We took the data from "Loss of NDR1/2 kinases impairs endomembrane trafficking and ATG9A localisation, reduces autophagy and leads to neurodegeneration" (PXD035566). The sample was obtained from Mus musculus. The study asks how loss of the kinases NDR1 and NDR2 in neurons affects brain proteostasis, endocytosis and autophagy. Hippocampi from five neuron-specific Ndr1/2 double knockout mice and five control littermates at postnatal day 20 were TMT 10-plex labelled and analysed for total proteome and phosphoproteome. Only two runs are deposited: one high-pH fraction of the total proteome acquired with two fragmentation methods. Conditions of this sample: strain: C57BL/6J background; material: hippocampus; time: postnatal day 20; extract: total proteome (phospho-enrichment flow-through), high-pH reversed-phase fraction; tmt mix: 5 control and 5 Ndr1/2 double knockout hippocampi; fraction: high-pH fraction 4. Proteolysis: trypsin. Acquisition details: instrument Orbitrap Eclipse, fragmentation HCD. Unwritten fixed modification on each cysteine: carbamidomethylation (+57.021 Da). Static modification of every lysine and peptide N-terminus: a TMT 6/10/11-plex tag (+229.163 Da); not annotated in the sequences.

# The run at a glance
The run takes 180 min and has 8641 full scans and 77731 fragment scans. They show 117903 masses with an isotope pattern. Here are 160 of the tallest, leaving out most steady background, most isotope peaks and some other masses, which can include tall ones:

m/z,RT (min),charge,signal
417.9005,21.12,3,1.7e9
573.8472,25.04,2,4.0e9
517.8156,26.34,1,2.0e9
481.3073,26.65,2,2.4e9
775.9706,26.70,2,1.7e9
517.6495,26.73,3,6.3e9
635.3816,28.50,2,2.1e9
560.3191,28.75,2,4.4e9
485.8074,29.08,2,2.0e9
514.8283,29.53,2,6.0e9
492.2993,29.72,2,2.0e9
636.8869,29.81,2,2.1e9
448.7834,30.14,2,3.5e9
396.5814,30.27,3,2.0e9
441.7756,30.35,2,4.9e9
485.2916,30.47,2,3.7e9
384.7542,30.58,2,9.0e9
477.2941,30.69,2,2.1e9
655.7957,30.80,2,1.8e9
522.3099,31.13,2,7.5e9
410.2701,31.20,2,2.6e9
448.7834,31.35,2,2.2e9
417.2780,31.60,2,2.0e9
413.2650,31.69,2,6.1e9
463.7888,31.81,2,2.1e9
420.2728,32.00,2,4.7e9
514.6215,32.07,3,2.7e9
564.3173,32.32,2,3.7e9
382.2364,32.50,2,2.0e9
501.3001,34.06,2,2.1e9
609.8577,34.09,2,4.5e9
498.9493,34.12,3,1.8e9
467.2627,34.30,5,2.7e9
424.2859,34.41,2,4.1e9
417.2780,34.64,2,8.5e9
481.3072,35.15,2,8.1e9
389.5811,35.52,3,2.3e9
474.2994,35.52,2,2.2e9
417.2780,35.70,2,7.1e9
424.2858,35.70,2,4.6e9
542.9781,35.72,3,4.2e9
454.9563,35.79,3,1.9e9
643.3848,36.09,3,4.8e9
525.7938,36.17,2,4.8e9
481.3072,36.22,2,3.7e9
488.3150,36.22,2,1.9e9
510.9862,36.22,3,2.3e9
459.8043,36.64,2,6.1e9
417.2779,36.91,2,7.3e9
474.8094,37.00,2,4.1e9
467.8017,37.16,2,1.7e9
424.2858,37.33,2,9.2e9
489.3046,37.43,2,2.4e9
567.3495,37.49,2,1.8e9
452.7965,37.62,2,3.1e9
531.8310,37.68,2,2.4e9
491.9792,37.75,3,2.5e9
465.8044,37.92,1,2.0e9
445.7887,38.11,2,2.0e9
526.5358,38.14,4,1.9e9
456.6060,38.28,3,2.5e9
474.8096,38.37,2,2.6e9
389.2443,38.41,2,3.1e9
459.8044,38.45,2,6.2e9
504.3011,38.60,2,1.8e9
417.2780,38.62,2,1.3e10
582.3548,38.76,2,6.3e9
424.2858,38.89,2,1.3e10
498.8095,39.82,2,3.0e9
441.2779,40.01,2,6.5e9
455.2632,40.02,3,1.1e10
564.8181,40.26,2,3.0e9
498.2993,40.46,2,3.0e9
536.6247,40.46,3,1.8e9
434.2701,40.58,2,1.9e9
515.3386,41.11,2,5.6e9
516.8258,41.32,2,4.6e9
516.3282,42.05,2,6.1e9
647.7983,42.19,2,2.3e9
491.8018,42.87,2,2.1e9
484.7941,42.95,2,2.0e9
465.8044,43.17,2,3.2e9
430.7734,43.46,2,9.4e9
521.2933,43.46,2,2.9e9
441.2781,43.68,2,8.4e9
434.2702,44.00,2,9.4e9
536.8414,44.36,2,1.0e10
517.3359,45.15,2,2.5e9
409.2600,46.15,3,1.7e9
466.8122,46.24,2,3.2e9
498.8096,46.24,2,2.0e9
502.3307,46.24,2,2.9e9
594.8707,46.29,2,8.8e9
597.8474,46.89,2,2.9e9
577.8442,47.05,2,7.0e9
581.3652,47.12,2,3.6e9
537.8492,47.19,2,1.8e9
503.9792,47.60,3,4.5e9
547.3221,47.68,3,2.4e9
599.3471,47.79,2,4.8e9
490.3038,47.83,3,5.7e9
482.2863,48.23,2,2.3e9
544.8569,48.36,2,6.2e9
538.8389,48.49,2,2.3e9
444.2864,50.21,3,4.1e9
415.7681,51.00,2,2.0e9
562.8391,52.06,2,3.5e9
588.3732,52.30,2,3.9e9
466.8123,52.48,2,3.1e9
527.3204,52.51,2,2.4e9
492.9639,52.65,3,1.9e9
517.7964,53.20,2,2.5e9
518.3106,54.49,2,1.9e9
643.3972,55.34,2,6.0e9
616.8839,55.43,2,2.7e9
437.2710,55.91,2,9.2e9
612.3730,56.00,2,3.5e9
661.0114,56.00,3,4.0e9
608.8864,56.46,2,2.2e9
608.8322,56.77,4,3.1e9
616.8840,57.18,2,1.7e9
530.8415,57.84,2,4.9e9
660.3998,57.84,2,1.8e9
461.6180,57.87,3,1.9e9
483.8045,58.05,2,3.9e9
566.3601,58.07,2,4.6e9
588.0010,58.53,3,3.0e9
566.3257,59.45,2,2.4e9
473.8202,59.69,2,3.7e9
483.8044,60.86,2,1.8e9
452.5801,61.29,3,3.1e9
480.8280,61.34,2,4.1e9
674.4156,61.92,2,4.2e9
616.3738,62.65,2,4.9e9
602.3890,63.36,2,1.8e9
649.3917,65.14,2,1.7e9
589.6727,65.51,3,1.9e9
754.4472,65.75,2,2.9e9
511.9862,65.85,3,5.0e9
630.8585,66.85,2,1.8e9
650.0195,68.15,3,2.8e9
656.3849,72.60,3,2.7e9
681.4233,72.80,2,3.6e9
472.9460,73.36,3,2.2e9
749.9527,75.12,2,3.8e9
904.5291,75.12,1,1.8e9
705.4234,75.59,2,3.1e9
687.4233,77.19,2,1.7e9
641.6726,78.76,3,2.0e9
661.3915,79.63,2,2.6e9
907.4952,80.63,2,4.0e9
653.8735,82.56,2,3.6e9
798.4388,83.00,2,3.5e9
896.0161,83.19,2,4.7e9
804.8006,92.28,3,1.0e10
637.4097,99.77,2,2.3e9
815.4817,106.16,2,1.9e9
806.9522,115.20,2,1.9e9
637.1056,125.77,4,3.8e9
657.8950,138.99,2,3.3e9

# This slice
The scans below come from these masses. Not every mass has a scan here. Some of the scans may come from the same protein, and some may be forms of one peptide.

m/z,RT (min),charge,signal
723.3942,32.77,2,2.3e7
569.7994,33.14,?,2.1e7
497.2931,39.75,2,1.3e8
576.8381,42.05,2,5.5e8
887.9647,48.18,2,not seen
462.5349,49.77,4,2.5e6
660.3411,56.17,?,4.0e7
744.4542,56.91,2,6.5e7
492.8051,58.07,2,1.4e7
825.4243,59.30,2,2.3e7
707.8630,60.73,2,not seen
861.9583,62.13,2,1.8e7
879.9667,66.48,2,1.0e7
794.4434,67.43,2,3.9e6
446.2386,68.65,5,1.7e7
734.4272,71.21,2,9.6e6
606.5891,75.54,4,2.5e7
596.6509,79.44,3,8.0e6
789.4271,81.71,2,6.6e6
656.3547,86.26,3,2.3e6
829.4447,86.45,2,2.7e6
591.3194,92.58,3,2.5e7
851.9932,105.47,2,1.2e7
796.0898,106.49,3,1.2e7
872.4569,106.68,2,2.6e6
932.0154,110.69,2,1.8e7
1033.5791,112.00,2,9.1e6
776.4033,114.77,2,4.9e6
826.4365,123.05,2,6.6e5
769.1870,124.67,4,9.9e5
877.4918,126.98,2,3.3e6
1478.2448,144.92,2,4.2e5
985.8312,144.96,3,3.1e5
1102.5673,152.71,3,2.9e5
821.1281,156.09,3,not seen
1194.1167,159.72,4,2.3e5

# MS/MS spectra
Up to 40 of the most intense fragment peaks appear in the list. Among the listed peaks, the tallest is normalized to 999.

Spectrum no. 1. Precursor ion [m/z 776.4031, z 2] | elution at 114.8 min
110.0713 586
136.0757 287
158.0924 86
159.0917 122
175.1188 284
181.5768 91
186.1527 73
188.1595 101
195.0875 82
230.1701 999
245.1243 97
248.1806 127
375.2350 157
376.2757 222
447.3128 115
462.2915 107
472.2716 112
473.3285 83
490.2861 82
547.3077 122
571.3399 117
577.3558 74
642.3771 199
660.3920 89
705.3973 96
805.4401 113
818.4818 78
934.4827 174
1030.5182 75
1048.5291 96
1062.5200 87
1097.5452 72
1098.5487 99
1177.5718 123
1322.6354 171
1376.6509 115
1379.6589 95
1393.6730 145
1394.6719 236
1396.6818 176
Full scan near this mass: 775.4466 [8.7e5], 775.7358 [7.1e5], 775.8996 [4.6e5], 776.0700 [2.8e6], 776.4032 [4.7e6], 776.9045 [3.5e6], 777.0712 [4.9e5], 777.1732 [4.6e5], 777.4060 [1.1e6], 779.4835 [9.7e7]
Top candidate: PYGLDWSELSR
Estimated confidence: 99%
From: Astrotactin-1 (Astn1, Q61137)
Peak annotations:
ion	m/z
immonium Y	136.0757
y1-NH3	158.0924
immonium W	159.0917
y1	175.1188
whole tag	230.1701
y2-NH3	245.1243
y3	375.2350
a2	462.2915
b2-H2O	472.2716
b2	490.2861
b3	547.3077
b4-H2O	642.3771
b4	660.3920
b7-H2O	1030.5182
b7	1048.5291
y9	1062.5200
b8	1177.5718

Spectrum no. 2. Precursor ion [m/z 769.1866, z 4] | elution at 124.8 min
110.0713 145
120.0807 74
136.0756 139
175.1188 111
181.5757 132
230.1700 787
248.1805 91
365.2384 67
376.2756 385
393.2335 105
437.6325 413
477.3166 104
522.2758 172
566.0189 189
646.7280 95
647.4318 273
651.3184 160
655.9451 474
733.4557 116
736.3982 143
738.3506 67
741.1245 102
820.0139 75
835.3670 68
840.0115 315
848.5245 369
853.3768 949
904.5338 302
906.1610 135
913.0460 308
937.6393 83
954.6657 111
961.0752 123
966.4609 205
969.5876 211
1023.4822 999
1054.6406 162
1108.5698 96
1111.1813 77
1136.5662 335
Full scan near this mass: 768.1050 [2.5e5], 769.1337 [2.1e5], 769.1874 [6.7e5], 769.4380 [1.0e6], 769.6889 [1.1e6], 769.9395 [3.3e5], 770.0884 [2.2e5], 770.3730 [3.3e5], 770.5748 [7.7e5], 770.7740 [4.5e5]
Top candidate: YEESDLGLLEGGVGDSRLPLVLRK
Estimated confidence: 99%
From: Actin-histidine N-methyltransferase (Setd3, Q91WC0)
Peak annotations:
ion	m/z
immonium Y	136.0756
whole tag	230.1700
a1	365.2384
y1	376.2756
b1	393.2335
y9^3+	437.6325
b2	522.2758
y14^3+	566.0189
y16^3+	646.7280
y9-NH3^2+	647.4318
b3	651.3184
y9^2+	655.9451
y11-NH3^2+	733.4557
b4	738.3506
y19^3+	741.1245
y13^2+	820.0139
b5-H2O	835.3670
y14-NH3^2+	840.0115
y14^2+	848.5245
b5	853.3768
y15-NH3^2+	904.5338
y15^2+	913.0460
y6-NH3	937.6393
y6	954.6657
y16-NH3^2+	961.0752
b6	966.4609
y16^2+	969.5876
b7	1023.4822
y18^2+	1054.6406
a8	1108.5698
y19^2+	1111.1813
b8	1136.5662

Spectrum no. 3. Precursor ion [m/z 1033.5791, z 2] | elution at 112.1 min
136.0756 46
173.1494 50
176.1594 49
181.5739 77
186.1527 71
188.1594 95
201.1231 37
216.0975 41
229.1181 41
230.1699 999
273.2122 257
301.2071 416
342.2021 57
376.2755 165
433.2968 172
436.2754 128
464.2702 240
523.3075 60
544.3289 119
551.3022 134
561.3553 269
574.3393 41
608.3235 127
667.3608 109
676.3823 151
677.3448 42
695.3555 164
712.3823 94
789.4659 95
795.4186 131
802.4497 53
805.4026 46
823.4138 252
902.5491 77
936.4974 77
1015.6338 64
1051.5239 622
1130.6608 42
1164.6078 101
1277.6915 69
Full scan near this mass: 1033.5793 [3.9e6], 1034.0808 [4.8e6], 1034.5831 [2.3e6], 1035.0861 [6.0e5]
Top candidate: AYSGSQIDILIDQGK
Estimated confidence: 99%
From: S-formylglutathione hydrolase (Esd, Q9R0P3)
Peak annotations:
ion	m/z
immonium Y	136.0756
internal ID-CO	201.1231
internal SQ	216.0975
internal ID	229.1181
whole tag	230.1699
a1	273.2122
b1	301.2071
internal IDI	342.2021
y1	376.2755
y2	433.2968
a2	436.2754
b2	464.2702
a3	523.3075
y3-NH3	544.3289
b3	551.3022
y3	561.3553
b4	608.3235
a5	667.3608
y4	676.3823
b5-H2O	677.3448
b5	695.3555
y5	789.4659
a6	795.4186
b6-H2O	805.4026
b6	823.4138
y6	902.5491
b7	936.4974
y7	1015.6338
b8	1051.5239
y8	1130.6608
b9	1164.6078
b10	1277.6915

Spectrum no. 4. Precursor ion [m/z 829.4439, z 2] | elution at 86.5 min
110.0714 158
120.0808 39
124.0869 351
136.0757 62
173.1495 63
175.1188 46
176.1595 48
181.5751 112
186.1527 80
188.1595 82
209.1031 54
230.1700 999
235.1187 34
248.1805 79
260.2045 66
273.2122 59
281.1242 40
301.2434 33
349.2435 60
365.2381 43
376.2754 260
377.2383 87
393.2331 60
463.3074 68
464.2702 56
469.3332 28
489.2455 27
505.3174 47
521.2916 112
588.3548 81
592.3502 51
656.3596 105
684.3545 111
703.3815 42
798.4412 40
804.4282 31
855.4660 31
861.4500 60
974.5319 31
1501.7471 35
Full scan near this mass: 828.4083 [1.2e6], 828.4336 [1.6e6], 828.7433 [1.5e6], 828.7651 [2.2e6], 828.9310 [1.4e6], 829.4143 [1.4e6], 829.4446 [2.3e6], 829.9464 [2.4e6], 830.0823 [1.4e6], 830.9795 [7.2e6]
Top candidate: FSGYLGPDESK
Estimated confidence: 99%
From: S-formylglutathione hydrolase (Esd, Q9R0P3)
Peak annotations:
ion	m/z
immonium F	120.0808
immonium Y	136.0757
whole tag	230.1700
a1	349.2435
y1	376.2754
b1	377.2383
y2	463.3074
b2	464.2702
b3	521.2916
y3	592.3502
a4	656.3596
b4	684.3545
y5	804.4282
y6	861.4500
y7	974.5319

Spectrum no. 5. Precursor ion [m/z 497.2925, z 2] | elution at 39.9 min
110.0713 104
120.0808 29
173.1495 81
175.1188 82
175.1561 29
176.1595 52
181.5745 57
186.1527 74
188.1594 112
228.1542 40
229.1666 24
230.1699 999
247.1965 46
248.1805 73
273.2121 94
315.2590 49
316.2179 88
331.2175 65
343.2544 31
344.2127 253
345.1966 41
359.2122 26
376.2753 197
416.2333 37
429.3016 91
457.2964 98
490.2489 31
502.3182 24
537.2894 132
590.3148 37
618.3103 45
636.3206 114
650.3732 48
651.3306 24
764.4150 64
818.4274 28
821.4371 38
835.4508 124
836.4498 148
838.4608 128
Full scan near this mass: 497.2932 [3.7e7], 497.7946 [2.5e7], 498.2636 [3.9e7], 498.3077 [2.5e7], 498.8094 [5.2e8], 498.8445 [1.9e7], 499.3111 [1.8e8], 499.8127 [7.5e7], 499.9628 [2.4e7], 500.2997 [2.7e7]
Top candidate: no reliable match

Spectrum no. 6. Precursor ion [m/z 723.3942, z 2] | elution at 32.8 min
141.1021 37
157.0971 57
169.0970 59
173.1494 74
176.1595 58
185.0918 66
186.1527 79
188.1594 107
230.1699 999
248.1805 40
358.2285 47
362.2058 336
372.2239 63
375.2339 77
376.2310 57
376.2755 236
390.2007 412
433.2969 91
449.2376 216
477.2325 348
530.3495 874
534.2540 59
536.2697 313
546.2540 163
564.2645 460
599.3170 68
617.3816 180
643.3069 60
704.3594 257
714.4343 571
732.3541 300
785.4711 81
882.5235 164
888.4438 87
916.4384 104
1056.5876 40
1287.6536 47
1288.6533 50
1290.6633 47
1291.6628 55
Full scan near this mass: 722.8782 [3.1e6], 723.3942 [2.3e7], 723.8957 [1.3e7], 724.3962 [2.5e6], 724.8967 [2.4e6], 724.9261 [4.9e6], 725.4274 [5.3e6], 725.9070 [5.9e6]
Top candidate: CSSPAPSPGK
Estimated confidence: 99%
From: Actin-histidine N-methyltransferase (Setd3, Q91WC0)
Peak annotations:
ion	m/z
internal PA-CO	141.1021
internal SP-CO	157.0971
internal PA	169.0970
internal SP	185.0918
whole tag	230.1699
a1	362.2058
y1	376.2755
b1	390.2007
y2	433.2969
a2	449.2376
b2	477.2325
y3	530.3495
a3	536.2697
b3-H2O	546.2540
b3	564.2645
y4	617.3816
b4-H2O	643.3069
a5	704.3594
y5	714.4343
b5	732.3541
y6	785.4711
y7	882.5235
a7	888.4438
b7	916.4384
y9	1056.5876

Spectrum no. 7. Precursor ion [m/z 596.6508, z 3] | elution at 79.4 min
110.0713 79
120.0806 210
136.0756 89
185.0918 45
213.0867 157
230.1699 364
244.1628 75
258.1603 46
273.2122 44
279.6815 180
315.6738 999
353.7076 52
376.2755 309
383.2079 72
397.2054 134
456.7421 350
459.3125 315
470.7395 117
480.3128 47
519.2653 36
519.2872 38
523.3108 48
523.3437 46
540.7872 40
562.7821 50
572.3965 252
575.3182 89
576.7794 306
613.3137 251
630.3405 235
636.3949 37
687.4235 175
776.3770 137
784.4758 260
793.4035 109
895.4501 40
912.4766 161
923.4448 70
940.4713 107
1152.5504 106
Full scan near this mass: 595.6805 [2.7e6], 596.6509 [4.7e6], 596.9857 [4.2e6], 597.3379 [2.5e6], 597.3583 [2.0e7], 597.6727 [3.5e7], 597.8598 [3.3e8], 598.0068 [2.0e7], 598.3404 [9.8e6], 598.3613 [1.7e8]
Top candidate: REDYFPDLM(ox)K
Estimated confidence: 99%
From: Actin-histidine N-methyltransferase (Setd3, Q91WC0)
Peak annotations:
ion	m/z
immonium F	120.0806
immonium Y	136.0756
internal PD-CO	185.0918
internal PD	213.0867
whole tag	230.1699
b2^2+	258.1603
b3^2+	315.6738
y1	376.2755
b4^2+	397.2054
y2-CH4SO	459.3125
b5^2+	470.7395
b6^2+	519.2653
y2	523.3108
y3-CH4SO	572.3965
precursor-CH4SO^3+	575.3182
b7^2+	576.7794
b3-NH3	613.3137
b3	630.3405
y3	636.3949
y4-CH4SO	687.4235
b4-NH3	776.3770
y5-CH4SO	784.4758
b4	793.4035
a5	912.4766
b5-NH3	923.4448
b5	940.4713
b7	1152.5504

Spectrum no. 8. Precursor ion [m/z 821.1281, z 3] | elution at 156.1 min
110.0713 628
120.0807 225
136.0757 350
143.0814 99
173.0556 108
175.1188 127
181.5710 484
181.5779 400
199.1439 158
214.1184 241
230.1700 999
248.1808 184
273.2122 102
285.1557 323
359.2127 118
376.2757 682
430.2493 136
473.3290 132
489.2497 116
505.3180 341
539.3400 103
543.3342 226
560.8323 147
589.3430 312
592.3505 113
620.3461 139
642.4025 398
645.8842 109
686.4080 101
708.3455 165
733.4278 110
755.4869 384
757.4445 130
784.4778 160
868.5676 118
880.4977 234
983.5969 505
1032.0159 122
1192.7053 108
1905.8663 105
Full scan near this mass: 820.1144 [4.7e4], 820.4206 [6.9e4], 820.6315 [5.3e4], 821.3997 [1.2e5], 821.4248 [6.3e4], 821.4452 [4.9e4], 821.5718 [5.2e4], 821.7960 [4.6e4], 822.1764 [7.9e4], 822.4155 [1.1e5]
Top candidate: AELVLLDHGLYQFLDEK
Estimated confidence: 99%
From: Uncharacterized aarF domain-containing protein kinase 5 (Adck5, Q80V03)
Peak annotations:
ion	m/z
immonium H	110.0713
immonium F	120.0807
immonium Y	136.0757
whole tag	230.1700
a1	273.2122
y1	376.2757
b2	430.2493
y2	505.3180
b3	543.3342
b8^2+	560.8323
b9^2+	589.3430
y3	620.3461
b4	642.4025
b10^2+	645.8842
y4	733.4278
b5	755.4869
b6	868.5676
y5	880.4977
b7	983.5969

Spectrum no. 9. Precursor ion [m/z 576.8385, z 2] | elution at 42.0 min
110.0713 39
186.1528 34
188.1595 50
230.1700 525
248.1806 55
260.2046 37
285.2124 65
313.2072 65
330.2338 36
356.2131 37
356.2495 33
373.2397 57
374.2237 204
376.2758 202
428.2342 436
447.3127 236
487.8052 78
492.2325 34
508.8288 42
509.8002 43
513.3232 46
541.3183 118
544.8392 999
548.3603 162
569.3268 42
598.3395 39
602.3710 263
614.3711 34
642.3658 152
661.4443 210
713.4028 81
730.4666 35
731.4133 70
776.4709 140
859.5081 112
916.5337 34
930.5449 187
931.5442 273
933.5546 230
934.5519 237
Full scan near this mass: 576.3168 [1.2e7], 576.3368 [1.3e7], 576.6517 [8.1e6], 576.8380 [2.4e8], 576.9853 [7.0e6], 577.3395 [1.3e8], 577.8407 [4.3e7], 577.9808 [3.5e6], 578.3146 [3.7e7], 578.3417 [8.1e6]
Top candidate: no reliable match

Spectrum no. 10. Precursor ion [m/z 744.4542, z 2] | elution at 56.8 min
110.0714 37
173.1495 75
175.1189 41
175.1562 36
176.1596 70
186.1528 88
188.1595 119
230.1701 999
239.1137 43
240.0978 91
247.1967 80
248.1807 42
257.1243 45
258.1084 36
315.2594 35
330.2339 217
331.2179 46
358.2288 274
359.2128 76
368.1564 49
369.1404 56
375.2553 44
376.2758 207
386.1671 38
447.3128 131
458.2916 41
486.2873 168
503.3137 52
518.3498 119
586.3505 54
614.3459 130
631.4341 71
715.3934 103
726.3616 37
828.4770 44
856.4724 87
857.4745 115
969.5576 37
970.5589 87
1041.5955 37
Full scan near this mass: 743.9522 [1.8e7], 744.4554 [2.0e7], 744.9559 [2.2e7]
Top candidate: no reliable match

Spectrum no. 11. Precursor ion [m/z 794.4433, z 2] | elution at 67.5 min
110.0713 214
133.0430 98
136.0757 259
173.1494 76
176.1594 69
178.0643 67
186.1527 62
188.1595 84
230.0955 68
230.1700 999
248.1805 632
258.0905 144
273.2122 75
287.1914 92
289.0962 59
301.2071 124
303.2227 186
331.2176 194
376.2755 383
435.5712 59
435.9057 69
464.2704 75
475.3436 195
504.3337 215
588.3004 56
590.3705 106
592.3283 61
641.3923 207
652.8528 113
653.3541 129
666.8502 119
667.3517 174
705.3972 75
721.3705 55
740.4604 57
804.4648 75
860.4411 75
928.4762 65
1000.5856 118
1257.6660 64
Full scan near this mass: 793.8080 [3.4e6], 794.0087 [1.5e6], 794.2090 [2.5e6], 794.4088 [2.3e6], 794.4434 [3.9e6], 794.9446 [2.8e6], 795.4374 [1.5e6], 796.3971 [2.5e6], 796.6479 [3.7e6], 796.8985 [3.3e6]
Top candidate: TPCPVVDDVK
Estimated confidence: 99%
From: Astrotactin-1 (Astn1, Q61137)
Peak annotations:
ion	m/z
immonium C(cam)	133.0430
whole tag	230.1700
a1	303.2227
b1	331.2176
y1	376.2755
y2	475.3436
b3	588.3004
y3	590.3705
y4	705.3972
y5	804.4648
y7	1000.5856
y9	1257.6660

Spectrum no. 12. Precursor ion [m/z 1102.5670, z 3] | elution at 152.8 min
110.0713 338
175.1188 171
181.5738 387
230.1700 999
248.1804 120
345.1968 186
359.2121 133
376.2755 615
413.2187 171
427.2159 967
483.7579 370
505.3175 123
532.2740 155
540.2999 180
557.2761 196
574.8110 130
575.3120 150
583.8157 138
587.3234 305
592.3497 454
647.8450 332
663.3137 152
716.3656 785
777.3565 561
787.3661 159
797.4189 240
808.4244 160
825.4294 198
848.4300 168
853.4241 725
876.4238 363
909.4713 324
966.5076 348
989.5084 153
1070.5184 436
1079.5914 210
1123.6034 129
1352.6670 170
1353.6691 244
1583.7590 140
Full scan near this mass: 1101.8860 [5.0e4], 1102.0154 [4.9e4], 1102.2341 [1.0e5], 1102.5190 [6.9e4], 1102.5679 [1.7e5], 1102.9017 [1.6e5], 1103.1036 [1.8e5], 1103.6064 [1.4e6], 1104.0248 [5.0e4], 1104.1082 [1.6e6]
Top candidate: unknown
A peptide near this m/z would explain some peaks: DLEEHIISAGLADM(ox)VAAAETITTDSEK (3+), giving y1 376.2755, y2 505.3175, b3 587.3234, y3 592.3497, b4 716.3656, y5 808.4244, b5 853.4241, y6 909.4713, b6 966.5076, b7 1079.5914, y8 1123.6034

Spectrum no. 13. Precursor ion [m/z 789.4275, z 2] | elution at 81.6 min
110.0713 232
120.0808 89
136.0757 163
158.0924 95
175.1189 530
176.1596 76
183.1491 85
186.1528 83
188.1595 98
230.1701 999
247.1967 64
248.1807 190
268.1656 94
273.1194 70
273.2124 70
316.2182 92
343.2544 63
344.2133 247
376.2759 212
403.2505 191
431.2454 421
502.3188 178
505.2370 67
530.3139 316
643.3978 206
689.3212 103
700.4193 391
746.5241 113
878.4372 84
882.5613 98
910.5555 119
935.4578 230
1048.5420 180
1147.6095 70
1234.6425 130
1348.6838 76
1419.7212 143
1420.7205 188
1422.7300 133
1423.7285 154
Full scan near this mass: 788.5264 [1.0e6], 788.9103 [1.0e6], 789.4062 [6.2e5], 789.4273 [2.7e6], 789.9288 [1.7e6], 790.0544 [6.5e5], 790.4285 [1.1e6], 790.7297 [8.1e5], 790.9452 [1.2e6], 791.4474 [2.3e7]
Top candidate: NSVLGPLYSQDR
Estimated confidence: 99%
From: Actin-histidine N-methyltransferase (Setd3, Q91WC0)
Peak annotations:
ion	m/z
immonium Y	136.0757
y1-NH3	158.0924
y1	175.1189
whole tag	230.1701
internal LGP	268.1656
y2-NH3	273.1194
a1	316.2182
b1	344.2133
a2	403.2505
b2	431.2454
a3	502.3188
y4	505.2370
b3	530.3139
b4	643.3978
b5	700.4193
y7	878.4372
a7	882.5613
b7	910.5555
y8	935.4578
y9	1048.5420
y10	1147.6095
y11	1234.6425

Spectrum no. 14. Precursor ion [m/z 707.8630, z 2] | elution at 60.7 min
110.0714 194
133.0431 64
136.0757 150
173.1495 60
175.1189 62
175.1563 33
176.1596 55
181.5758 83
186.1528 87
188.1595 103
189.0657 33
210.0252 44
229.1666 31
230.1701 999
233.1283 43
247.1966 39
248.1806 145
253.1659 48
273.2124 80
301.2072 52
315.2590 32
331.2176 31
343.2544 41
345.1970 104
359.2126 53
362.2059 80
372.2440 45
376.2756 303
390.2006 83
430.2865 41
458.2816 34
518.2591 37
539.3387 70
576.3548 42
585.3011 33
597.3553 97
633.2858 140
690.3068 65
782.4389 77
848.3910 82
Top candidate: CQDGWYK
Estimated confidence: 99%
From: E3 ubiquitin-protein ligase SH3RF1 (Sh3rf1, Q69ZI1)
Peak annotations:
ion	m/z
immonium C(cam)	133.0431
immonium Y	136.0757
whole tag	230.1701
a1	362.2059
y1	376.2756
b1	390.2006
b2	518.2591
y2	539.3387
b3	633.2858
b4	690.3068
y4	782.4389

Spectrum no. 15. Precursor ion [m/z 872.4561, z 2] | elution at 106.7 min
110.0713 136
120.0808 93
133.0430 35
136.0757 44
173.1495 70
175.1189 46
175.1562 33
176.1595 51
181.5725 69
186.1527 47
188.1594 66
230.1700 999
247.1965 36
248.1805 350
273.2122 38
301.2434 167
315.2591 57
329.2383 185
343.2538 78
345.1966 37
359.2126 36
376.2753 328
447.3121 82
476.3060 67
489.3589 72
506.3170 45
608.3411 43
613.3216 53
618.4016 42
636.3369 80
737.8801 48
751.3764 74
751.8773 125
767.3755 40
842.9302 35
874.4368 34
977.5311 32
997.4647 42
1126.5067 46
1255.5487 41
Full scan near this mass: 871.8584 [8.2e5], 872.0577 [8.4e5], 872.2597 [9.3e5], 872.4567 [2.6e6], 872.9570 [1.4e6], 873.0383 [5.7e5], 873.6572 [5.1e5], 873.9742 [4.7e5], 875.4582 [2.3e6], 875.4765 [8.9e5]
Top candidate: VFCMTEEELK
Estimated confidence: 99%
From: Actin-histidine N-methyltransferase (Setd3, Q91WC0)
Peak annotations:
ion	m/z
immonium F	120.0808
immonium C(cam)	133.0430
whole tag	230.1700
a1	301.2434
b1	329.2383
y1	376.2753
b2	476.3060
y2	489.3589
a3	608.3411
y3	618.4016
b3	636.3369
b4	767.3755
y6	977.5311
b6	997.4647
b7	1126.5067
b8	1255.5487

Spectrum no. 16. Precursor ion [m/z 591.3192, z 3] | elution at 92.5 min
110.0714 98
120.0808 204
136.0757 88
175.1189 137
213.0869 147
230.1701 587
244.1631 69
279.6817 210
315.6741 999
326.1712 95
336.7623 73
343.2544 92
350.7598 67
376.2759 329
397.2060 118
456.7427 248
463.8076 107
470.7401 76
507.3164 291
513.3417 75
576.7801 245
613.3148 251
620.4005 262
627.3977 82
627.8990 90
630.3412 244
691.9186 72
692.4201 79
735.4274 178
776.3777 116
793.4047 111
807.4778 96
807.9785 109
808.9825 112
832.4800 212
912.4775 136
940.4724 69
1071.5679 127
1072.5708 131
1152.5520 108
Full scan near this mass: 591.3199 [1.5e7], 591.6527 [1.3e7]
Relative to scan 7, the neutral mass is about 15.99 Da lighter. Shared peaks include that scan's b3^2+, b4, b4^2+, b5, b5^2+, b7, b7^2+ and y1. Shifted by that mass: that scan's y2 to 507.3164, y3 to 620.4005.
Top candidate: REDYFPDLMK
Estimated confidence: 99%
From: Actin-histidine N-methyltransferase (Setd3, Q91WC0)
Peak annotations:
ion	m/z
immonium F	120.0808
immonium Y	136.0757
internal PD	213.0869
whole tag	230.1701
b3^2+	315.6741
internal PDL	326.1712
y1	376.2759
b4^2+	397.2060
b5^2+	470.7401
y2	507.3164
b7^2+	576.7801
b3-NH3	613.3148
y3	620.4005
b3	630.3412
y4	735.4274
b4-NH3	776.3777
b4	793.4047
y5	832.4800
a5	912.4775
b5	940.4724
b7	1152.5520

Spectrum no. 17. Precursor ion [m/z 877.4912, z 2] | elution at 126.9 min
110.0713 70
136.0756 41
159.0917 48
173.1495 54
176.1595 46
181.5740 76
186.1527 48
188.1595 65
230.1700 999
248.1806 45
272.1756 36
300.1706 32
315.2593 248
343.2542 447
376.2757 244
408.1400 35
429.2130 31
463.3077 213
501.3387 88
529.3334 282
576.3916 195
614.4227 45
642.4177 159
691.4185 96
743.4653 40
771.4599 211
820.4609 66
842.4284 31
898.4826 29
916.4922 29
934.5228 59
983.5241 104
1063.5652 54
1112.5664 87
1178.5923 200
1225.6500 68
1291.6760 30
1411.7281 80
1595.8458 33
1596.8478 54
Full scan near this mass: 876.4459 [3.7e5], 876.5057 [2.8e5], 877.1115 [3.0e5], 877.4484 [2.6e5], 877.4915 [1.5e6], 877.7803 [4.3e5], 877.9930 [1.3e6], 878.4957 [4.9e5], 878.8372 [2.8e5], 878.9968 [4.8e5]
Top candidate: LWLEYEDISK
Estimated confidence: 99%
From: Astrotactin-1 (Astn1, Q61137)
Peak annotations:
ion	m/z
immonium Y	136.0756
immonium W	159.0917
whole tag	230.1700
internal WL-CO	272.1756
internal WL	300.1706
a1	315.2593
b1	343.2542
y1	376.2757
internal YED	408.1400
internal WLE	429.2130
y2	463.3077
a2	501.3387
b2	529.3334
y3	576.3916
a3	614.4227
b3	642.4177
y4	691.4185
a4	743.4653
b4	771.4599
y5	820.4609
b5	934.5228
y6	983.5241
b6	1063.5652
y7	1112.5664
b7	1178.5923
y8	1225.6500
b8	1291.6760
y9	1411.7281

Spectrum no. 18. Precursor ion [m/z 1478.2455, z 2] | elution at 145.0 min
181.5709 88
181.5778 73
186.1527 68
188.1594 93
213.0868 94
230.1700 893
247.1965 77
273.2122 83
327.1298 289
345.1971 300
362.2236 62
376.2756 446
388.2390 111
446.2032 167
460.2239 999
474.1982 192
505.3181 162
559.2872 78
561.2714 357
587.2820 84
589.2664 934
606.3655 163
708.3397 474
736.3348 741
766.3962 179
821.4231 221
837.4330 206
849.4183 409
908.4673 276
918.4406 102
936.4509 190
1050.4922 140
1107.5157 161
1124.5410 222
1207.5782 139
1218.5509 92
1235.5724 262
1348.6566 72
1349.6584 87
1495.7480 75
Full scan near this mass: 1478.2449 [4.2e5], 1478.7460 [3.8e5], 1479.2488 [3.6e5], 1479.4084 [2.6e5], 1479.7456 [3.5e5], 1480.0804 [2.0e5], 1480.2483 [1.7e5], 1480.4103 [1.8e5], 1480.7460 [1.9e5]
Top candidate: DDEFLSNGQLLPDNFIAACTEK
Estimated confidence: 99%
From: S-formylglutathione hydrolase (Esd, Q9R0P3)
Peak annotations:
ion	m/z
internal PD	213.0868
whole tag	230.1700
internal PDN	327.1298
b1	345.1971
y1	376.2756
b2	460.2239
internal PDNF	474.1982
y2	505.3181
a3	561.2714
internal PDNFI	587.2820
b3	589.2664
y3	606.3655
a4	708.3397
b4	736.3348
y4	766.3962
a5	821.4231
y5	837.4330
b5	849.4183
y6	908.4673
b6-H2O	918.4406
b6	936.4509
b7	1050.4922
b8	1107.5157
a9	1207.5782
b9-NH3	1218.5509
b9	1235.5724
b10	1348.6566
b10 M+1	1349.6584

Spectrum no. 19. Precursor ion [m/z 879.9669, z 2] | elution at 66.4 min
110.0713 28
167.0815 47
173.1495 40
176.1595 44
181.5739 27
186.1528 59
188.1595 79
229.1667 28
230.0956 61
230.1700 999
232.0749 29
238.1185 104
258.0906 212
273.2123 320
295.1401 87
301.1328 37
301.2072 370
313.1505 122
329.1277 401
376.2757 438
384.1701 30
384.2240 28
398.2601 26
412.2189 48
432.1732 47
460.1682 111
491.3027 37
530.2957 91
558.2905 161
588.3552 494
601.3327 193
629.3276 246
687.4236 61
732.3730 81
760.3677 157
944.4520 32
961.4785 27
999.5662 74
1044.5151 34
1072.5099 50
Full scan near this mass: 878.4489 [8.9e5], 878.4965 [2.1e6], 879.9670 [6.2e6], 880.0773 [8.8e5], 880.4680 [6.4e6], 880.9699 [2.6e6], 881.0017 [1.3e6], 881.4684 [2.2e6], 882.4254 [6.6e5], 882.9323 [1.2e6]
Top candidate: APCAMPSQVPDK
Estimated confidence: 99%
From: Astrotactin-1 (Astn1, Q61137)
Peak annotations:
ion	m/z
internal PC-CO	230.0956
whole tag	230.1700
internal CA	232.0749
internal PC	258.0906
a1	273.2123
internal PSQ-H2O	295.1401
b1	301.2072
internal PSQ	313.1505
internal PCA	329.1277
y1	376.2757
b2	398.2601
internal PSQV	412.2189
internal PCAM	460.1682
y2	491.3027
a3	530.2957
b3	558.2905
y3	588.3552
a4	601.3327
b4	629.3276
y4	687.4236
a5	732.3730
b5	760.3677
b7	944.4520
y7	999.5662
a8	1044.5151
b8	1072.5099

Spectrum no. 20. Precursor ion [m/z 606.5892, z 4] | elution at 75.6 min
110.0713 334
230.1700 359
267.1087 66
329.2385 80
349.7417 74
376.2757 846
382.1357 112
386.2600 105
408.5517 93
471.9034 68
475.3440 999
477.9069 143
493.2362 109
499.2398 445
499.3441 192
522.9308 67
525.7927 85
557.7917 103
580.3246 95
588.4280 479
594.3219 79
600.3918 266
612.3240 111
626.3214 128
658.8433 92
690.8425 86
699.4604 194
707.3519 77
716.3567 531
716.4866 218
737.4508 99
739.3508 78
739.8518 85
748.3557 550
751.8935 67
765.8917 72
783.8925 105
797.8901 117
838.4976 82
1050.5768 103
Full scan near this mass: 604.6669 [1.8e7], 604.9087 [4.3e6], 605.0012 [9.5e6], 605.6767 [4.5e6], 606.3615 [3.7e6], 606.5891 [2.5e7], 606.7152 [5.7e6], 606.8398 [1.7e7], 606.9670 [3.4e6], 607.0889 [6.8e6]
Top candidate: VGLTHTM(ox)EHEDVIQIVK
Estimated confidence: 99%
From: Developmentally-regulated GTP-binding protein 2 (Drg2, Q9QXB9)
Peak annotations:
ion	m/z
immonium H	110.0713
whole tag	230.1700
internal EH	267.1087
b1	329.2385
y1	376.2757
internal HED	382.1357
b2	386.2600
y2	475.3440
b11^3+	499.2398
b3	499.3441
b8^2+	557.7917
y3	588.4280
b4	600.3918
b9^2+	626.3214
b10^2+	690.8425
y4-NH3	699.4604
y4	716.4866
b5	737.4508
b11-H2O^2+	739.3508
b11-H2O^2+ M+1	739.8518
b11^2+	748.3557
b12^2+	797.8901
b6	838.4976
b8-CH4SO	1050.5768

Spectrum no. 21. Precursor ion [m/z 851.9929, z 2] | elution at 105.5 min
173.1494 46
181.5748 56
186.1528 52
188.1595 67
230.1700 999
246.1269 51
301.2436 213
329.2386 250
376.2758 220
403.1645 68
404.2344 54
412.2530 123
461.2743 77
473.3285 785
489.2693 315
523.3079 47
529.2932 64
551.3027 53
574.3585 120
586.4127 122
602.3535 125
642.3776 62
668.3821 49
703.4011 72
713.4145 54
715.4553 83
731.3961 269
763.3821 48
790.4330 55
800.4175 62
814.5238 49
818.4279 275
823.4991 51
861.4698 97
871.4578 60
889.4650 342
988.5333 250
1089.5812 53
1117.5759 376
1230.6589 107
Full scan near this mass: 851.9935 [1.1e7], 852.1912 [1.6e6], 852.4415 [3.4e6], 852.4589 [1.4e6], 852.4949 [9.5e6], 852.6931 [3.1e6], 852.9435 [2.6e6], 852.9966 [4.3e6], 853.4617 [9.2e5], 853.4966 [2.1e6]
Top candidate: VCLESAVELPK
Estimated confidence: 99%
From: Lys-63-specific deubiquitinase BRCC36 (Brcc3, P46737)
Peak annotations:
ion	m/z
whole tag	230.1700
a1	301.2436
b1	329.2386
y1	376.2758
internal CLE	403.1645
a2	461.2743
y2	473.3285
b2	489.2693
a3	574.3585
y3	586.4127
b3	602.3535
a4	703.4011
y4	715.4553
b4	731.3961
a5	790.4330
b5-H2O	800.4175
y5	814.5238
b5	818.4279
a6	861.4698
b6-H2O	871.4578
b6	889.4650
b7	988.5333
a8	1089.5812
b8	1117.5759
b9	1230.6589

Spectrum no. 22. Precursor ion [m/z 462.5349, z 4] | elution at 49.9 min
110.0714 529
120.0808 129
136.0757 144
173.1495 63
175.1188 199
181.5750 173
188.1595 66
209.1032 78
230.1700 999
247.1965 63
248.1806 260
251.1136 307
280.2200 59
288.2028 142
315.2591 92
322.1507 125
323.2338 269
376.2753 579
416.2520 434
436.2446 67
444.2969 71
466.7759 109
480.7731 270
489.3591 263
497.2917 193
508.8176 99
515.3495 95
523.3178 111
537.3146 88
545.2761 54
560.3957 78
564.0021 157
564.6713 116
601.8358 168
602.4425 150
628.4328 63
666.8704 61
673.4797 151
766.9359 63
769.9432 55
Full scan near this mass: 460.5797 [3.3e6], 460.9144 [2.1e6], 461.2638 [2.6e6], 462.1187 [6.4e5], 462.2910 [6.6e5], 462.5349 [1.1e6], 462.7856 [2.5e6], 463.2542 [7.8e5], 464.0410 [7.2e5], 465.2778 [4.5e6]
Top candidate: KEDELELRK
Estimated confidence: 99%
From: E3 ubiquitin-protein ligase SH3RF1 (Sh3rf1, Q69ZI1)
Peak annotations:
ion	m/z
whole tag	230.1700
y3^2+	323.2338
y1	376.2753
b3^2+	416.2520
y5^2+	444.2969
b4^2+	480.7731
y6^2+	508.8176
y2-NH3	515.3495
b5^2+	537.3146
b6^2+	601.8358
y3-NH3	628.4328

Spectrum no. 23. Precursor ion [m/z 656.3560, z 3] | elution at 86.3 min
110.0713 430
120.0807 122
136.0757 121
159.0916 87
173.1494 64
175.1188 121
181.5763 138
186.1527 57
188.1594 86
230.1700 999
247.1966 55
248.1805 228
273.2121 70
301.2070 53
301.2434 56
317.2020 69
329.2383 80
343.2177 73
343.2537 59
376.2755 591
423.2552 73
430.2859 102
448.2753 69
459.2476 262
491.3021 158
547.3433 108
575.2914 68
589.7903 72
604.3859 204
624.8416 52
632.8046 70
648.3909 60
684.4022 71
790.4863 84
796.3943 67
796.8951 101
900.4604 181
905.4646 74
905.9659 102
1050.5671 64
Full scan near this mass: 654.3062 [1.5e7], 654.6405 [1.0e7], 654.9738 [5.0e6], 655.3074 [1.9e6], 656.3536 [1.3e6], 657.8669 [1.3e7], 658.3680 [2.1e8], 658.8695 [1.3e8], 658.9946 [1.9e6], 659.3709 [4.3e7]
Top candidate: SLSREDMESVLDK
Estimated confidence: 99%
From: Signal recognition particle receptor subunit alpha (Srpra, Q9DBG7)
Peak annotations:
ion	m/z
whole tag	230.1700
b1	317.2020
y1	376.2755
b2	430.2859
b6^2+	459.2476
y2	491.3021
y3	604.3859
b9^2+	632.8046
y5	790.4863
b12^2+	796.3943
b12^2+ M+1	796.8951
b6-NH3	900.4604
y7	1050.5671

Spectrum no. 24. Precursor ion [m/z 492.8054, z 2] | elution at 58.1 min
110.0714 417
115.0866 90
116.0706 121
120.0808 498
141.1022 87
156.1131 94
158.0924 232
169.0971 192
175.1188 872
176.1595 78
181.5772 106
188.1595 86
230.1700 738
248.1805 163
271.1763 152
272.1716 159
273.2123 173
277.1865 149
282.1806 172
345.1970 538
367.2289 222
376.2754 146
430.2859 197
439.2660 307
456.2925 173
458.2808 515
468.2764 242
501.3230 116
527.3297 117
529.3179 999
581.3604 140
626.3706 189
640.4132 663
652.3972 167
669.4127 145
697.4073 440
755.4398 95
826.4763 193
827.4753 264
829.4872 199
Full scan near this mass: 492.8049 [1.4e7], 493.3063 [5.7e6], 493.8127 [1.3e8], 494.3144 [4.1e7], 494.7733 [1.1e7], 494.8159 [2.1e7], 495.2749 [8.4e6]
Top candidate: DLAPALR
Estimated confidence: 99%
From: Phospholipid-transporting ATPase (Atp9a, Q6DI68)
Peak annotations:
ion	m/z
internal AP-CO	141.1022
y1-NH3	158.0924
internal AP	169.0971
y1	175.1188
whole tag	230.1700
y2-NH3	271.1763
internal LAP	282.1806
b1	345.1970
a2	430.2859
y4-NH3	439.2660
y4	456.2925
b2	458.2808
a3	501.3230
y5	527.3297
b3	529.3179
b4	626.3706
y6	640.4132
a5	669.4127
b5	697.4073

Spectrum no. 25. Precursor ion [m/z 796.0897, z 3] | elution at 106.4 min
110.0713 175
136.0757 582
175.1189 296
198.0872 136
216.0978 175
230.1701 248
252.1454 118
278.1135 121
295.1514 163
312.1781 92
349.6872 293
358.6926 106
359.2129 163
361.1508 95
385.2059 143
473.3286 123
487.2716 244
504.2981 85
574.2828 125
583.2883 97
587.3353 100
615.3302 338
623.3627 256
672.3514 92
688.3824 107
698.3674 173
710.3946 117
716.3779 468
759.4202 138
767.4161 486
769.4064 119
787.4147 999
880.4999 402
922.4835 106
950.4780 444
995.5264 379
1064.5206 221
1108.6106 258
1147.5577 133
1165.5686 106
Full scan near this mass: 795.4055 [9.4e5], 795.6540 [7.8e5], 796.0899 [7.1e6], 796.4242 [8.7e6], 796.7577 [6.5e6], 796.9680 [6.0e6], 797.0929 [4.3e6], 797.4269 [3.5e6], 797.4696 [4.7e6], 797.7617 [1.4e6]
Top candidate: EQQTAYNTLLDLGSPTLHR
Estimated confidence: 99%
From: Astrotactin-1 (Astn1, Q61137)
Peak annotations:
ion	m/z
immonium H	110.0713
immonium Y	136.0757
y1	175.1189
internal NT-H2O	198.0872
internal NT	216.0978
whole tag	230.1701
internal YN	278.1135
y2-NH3	295.1514
y2	312.1781
b1	359.2129
b2	487.2716
a3	587.3353
b3	615.3302
y5	623.3627
a4	688.3824
b4-H2O	698.3674
y6	710.3946
b4	716.3779
a5	759.4202
y7	767.4161
b5-H2O	769.4064
b5	787.4147
y8	880.4999
a6	922.4835
b6	950.4780
y9	995.5264
b7	1064.5206
y10	1108.6106
b8-H2O	1147.5577
b8	1165.5686

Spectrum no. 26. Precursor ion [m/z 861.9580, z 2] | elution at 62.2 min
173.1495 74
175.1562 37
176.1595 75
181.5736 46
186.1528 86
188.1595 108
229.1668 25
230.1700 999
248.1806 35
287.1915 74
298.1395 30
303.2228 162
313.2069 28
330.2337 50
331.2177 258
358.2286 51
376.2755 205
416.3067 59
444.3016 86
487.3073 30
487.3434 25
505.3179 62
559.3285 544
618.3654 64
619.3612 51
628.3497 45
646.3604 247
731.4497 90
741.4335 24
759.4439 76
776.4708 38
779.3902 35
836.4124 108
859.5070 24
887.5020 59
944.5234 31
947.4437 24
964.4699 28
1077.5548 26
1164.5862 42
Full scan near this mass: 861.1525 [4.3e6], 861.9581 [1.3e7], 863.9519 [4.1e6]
Top candidate: TLDSLQGCNEK
Estimated confidence: 99%
From: Astrotactin-1 (Astn1, Q61137)
Peak annotations:
ion	m/z
whole tag	230.1700
a1	303.2228
b1	331.2177
y1	376.2755
a2	416.3067
b2	444.3016
y2-H2O	487.3073
y2	505.3179
b3	559.3285
a4	618.3654
y3	619.3612
b4-H2O	628.3497
b4	646.3604
a5	731.4497
b5-H2O	741.4335
b5	759.4439
y4	779.3902
y5	836.4124
a6	859.5070
b6	887.5020
b7	944.5234
y6-NH3	947.4437
y6	964.4699
y7	1077.5548
y8	1164.5862

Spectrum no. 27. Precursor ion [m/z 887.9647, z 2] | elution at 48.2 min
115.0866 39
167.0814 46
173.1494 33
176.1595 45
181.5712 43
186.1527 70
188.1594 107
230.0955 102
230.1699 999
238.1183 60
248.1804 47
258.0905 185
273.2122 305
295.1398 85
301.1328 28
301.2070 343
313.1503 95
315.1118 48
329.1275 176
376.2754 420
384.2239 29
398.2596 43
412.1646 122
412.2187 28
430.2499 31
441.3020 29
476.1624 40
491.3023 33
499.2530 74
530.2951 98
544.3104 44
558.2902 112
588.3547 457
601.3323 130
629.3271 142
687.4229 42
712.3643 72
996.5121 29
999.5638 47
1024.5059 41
Relative to scan 19, the neutral mass is about 16.00 Da heavier. Shared peaks include that scan's b2, b3, b4, y1, y2, y3, y4 and y7.
Top candidate: APCAM(ox)PSQVPDK
Estimated confidence: 99%
From: Astrotactin-1 (Astn1, Q61137)
Peak annotations:
ion	m/z
internal PC-CO	230.0955
whole tag	230.1699
internal PC	258.0905
a1	273.2122
internal PSQ-H2O	295.1398
b1	301.2070
internal PSQ	313.1503
internal PCA	329.1275
y1	376.2754
b2	398.2596
internal PSQV	412.2187
internal PCAM(ox)	476.1624
y2	491.3023
a3	530.2951
b3	558.2902
y3	588.3547
a4	601.3323
b4	629.3271
y4	687.4229
b5-CH4SO	712.3643
y7	999.5638
b8-CH4SO	1024.5059

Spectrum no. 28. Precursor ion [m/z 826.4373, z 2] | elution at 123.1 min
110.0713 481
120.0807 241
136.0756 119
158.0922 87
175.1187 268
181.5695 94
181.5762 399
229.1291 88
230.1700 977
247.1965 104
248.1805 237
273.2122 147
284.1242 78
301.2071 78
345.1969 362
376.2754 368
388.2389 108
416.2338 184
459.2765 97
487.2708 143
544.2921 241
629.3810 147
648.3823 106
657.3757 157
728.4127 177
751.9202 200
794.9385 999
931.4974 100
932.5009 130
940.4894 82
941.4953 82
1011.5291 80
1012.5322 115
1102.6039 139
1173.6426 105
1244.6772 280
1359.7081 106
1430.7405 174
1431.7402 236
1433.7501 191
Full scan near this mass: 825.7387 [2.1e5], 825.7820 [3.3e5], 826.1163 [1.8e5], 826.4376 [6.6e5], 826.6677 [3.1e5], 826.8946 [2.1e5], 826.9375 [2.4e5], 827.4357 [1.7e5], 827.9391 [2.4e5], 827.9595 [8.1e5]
Top candidate: DAAGIAM(ox)EAIAFAR
Estimated confidence: 99%
From: Signal recognition particle receptor subunit alpha (Srpra, Q9DBG7)
Peak annotations:
ion	m/z
immonium F	120.0807
y1-NH3	158.0922
y1	175.1187
y2-NH3	229.1291
whole tag	230.1700
b1	345.1969
a2	388.2389
b2	416.2338
a3	459.2765
b3	487.2708
b4	544.2921
a5	629.3810
y6	648.3823
b5	657.3757
b6	728.4127
y9-CH4SO	931.4974
b8-CH4SO	940.4894
b8-CH4SO M+1	941.4953
b9-CH4SO	1011.5291

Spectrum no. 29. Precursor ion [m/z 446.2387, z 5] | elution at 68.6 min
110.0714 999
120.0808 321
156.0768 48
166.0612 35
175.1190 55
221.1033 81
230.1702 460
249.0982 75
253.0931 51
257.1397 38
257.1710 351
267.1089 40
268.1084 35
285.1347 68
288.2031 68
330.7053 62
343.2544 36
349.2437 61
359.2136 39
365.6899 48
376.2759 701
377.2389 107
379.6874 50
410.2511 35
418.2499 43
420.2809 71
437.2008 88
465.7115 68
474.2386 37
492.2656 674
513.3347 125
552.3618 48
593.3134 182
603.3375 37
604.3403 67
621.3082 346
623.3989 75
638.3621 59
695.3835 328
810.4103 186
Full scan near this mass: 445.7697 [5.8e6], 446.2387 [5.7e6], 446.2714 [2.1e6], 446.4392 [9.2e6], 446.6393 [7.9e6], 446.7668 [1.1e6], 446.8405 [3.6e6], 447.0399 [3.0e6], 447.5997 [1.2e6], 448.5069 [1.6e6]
Top candidate: FDEHDGPVRGIDFHK
Estimated confidence: 99%
From: Coatomer subunit alpha (Copa, Q8CIE6)
Peak annotations:
ion	m/z
immonium H	110.0714
immonium F	120.0808
whole tag	230.1702
internal EH-H2O	249.0982
internal HD	253.0931
internal FH-CO	257.1397
y2^2+	257.1710
internal EH	267.1089
internal FH	285.1347
y3^2+	330.7053
a1	349.2437
y1	376.2759
b1	377.2389
b4^2+	379.6874
internal GPVR	410.2511
b5^2+	437.2008
b6^2+	465.7115
b2	492.2656
y2	513.3347
a3	593.3134
b3	621.3082
internal PVRGID	638.3621

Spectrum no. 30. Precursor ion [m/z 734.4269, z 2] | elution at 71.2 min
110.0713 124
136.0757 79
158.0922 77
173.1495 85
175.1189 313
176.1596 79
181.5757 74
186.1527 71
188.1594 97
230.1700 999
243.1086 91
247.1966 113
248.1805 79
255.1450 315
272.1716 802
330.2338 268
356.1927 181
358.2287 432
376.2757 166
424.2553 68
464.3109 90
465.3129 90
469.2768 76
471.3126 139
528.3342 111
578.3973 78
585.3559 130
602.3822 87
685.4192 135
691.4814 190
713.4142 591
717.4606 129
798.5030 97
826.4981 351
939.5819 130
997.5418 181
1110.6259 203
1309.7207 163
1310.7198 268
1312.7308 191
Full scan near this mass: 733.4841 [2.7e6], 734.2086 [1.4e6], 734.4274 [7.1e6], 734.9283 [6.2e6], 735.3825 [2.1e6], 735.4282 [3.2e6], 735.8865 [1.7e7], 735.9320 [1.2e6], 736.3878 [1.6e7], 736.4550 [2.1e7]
Top candidate: QLGGQLIQEPR
Estimated confidence: 99%
From: Netrin receptor UNC5A (Unc5a, Q8K1S4)
Peak annotations:
ion	m/z
y1-NH3	158.0922
y1	175.1189
whole tag	230.1700
internal GGQ	243.1086
y2-NH3	255.1450
y2	272.1716
a1	330.2338
internal LGGQ	356.1927
b1	358.2287
b2	471.3126
b3	528.3342
b4	585.3559
a5	685.4192
b5	713.4142
a6	798.5030
b6	826.4981
b7	939.5819
y9	997.5418
y10	1110.6259

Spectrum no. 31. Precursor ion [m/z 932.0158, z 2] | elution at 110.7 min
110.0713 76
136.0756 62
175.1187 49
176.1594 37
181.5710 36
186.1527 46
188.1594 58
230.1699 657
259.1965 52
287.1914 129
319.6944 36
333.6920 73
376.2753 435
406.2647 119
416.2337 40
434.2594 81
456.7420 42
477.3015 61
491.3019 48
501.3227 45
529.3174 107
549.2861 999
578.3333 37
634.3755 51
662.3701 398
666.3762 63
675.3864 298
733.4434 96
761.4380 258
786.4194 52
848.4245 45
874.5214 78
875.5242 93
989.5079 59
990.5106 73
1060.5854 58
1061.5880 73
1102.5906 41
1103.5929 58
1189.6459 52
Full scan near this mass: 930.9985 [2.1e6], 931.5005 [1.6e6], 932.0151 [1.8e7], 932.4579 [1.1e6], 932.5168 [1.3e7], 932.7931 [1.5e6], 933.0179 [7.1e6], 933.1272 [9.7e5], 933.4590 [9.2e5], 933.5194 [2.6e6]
Top candidate: GFDLVLGEQPSDK
Estimated confidence: 99%
From: Astrotactin-1 (Astn1, Q61137)
Peak annotations:
ion	m/z
whole tag	230.1699
a1	259.1965
b1	287.1914
y1	376.2753
a2	406.2647
b2	434.2594
y2	491.3019
b3	549.2861
y3	578.3333
a4	634.3755
b4	662.3701
y4	675.3864
a5	733.4434
b5	761.4380
y5-NH3	786.4194
b6	874.5214
y7	989.5079
y7 M+1	990.5106
b8	1060.5854
b8 M+1	1061.5880
y8	1102.5906

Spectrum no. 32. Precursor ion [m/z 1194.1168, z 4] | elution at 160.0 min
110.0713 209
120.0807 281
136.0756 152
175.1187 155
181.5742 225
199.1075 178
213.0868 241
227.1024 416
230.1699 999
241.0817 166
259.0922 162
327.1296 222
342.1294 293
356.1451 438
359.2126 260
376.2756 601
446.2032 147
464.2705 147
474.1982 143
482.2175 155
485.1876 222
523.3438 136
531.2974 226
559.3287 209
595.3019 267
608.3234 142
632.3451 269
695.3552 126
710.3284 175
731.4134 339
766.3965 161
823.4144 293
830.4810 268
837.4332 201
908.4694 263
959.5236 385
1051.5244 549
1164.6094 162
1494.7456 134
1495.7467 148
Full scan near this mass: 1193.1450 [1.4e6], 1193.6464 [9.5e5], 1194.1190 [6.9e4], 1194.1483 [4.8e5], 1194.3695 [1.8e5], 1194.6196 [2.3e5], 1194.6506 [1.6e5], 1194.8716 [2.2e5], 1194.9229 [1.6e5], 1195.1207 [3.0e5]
Compared with scan 18, this peptide measures about 1817.96 Da heavier. The peaks in common include that scan's y1, y4, y5 and y6.
Top candidate: AYSGSQIDILIDQGKDDEFLSNGQLLPDNFIAACTEK
Estimated confidence: 90%
From: S-formylglutathione hydrolase (Esd, Q9R0P3)
Peak annotations:
ion	m/z
immonium F	120.0807
immonium Y	136.0756
whole tag	230.1699
internal PDN	327.1296
y1	376.2756
b2	464.2705
internal PDNF	474.1982
b4	608.3234
b5	695.3552
y4	766.3965
b6	823.4144
y5	837.4332
y6	908.4694
b8	1051.5244
b9	1164.6094
y11	1494.7456
y11 M+1	1495.7467

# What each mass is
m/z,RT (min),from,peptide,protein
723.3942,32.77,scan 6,CSSPAPSPGK,Setd3
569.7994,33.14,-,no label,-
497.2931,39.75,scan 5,no label,-
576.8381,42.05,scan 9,no label,-
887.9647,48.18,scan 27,APCAM(ox)PSQVPDK,Astn1
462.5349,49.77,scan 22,KEDELELRK,Sh3rf1
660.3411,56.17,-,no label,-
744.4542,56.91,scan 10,no label,-
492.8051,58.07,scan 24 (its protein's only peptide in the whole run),DLAPALR,Atp9a (rests on one peptide)
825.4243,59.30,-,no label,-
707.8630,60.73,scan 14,CQDGWYK,Sh3rf1
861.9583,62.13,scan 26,TLDSLQGCNEK,Astn1
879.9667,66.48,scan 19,APCAMPSQVPDK,Astn1
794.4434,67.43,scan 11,TPCPVVDDVK,Astn1
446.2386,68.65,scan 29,FDEHDGPVRGIDFHK,Copa
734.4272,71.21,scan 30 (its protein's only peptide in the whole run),QLGGQLIQEPR,Unc5a (rests on one peptide)
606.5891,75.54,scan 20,VGLTHTM(ox)EHEDVIQIVK,Drg2
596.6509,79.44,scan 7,REDYFPDLM(ox)K,Setd3
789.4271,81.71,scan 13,NSVLGPLYSQDR,Setd3
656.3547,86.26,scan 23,SLSREDMESVLDK,Srpra
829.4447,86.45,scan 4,FSGYLGPDESK,Esd
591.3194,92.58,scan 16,REDYFPDLMK,Setd3
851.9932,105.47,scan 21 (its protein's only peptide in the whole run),VCLESAVELPK,Brcc3 (rests on one peptide)
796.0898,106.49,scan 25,EQQTAYNTLLDLGSPTLHR,Astn1
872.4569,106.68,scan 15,VFCMTEEELK,Setd3
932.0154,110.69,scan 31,GFDLVLGEQPSDK,Astn1
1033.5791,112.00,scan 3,AYSGSQIDILIDQGK,Esd
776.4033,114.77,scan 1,PYGLDWSELSR,Astn1
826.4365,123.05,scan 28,DAAGIAM(ox)EAIAFAR,Srpra
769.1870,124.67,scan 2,YEESDLGLLEGGVGDSRLPLVLRK,Setd3
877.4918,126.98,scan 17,LWLEYEDISK,Astn1
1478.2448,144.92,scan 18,DDEFLSNGQLLPDNFIAACTEK,Esd
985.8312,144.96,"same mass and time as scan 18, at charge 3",DDEFLSNGQLLPDNFIAACTEK,Esd
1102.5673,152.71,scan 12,no label,-
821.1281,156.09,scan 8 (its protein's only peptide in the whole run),AELVLLDHGLYQFLDEK,Adck5 (rests on one peptide)
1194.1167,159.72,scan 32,AYSGSQIDILIDQGKDDEFLSNGQLLPDNFIAACTEK,Esd

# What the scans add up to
- Scans 1, 11, 17, 19, 25, 26, 27 and 31: 7 peptides of Astrotactin-1 (Astn1, Q61137). These scans cover residues 271-281, 526-538, 889-898, 1099-1110, 1151-1160, 1180-1198 and 1268-1278 of its 1302 residues.
- Scans 2, 6, 7, 13, 15 and 16: 5 peptides of Actin-histidine N-methyltransferase (Setd3, Q91WC0). These scans cover residues 36-45, 75-84, 136-147, 387-396 and 502-525 of its 594 residues.
- Scans 3, 4, 18 and 32: 4 peptides of S-formylglutathione hydrolase (Esd, Q9R0P3). These scans cover residues 188-198 and 210-246 of its 282 residues.
- Scans 14 and 22: 2 peptides of E3 ubiquitin-protein ligase SH3RF1 (Sh3rf1, Q69ZI1). These scans cover residues 467-475 and 485-491 of its 892 residues.
- Scans 23 and 28: 2 peptides of Signal recognition particle receptor subunit alpha (Srpra, Q9DBG7). These scans cover residues 330-342 and 495-508 of its 636 residues.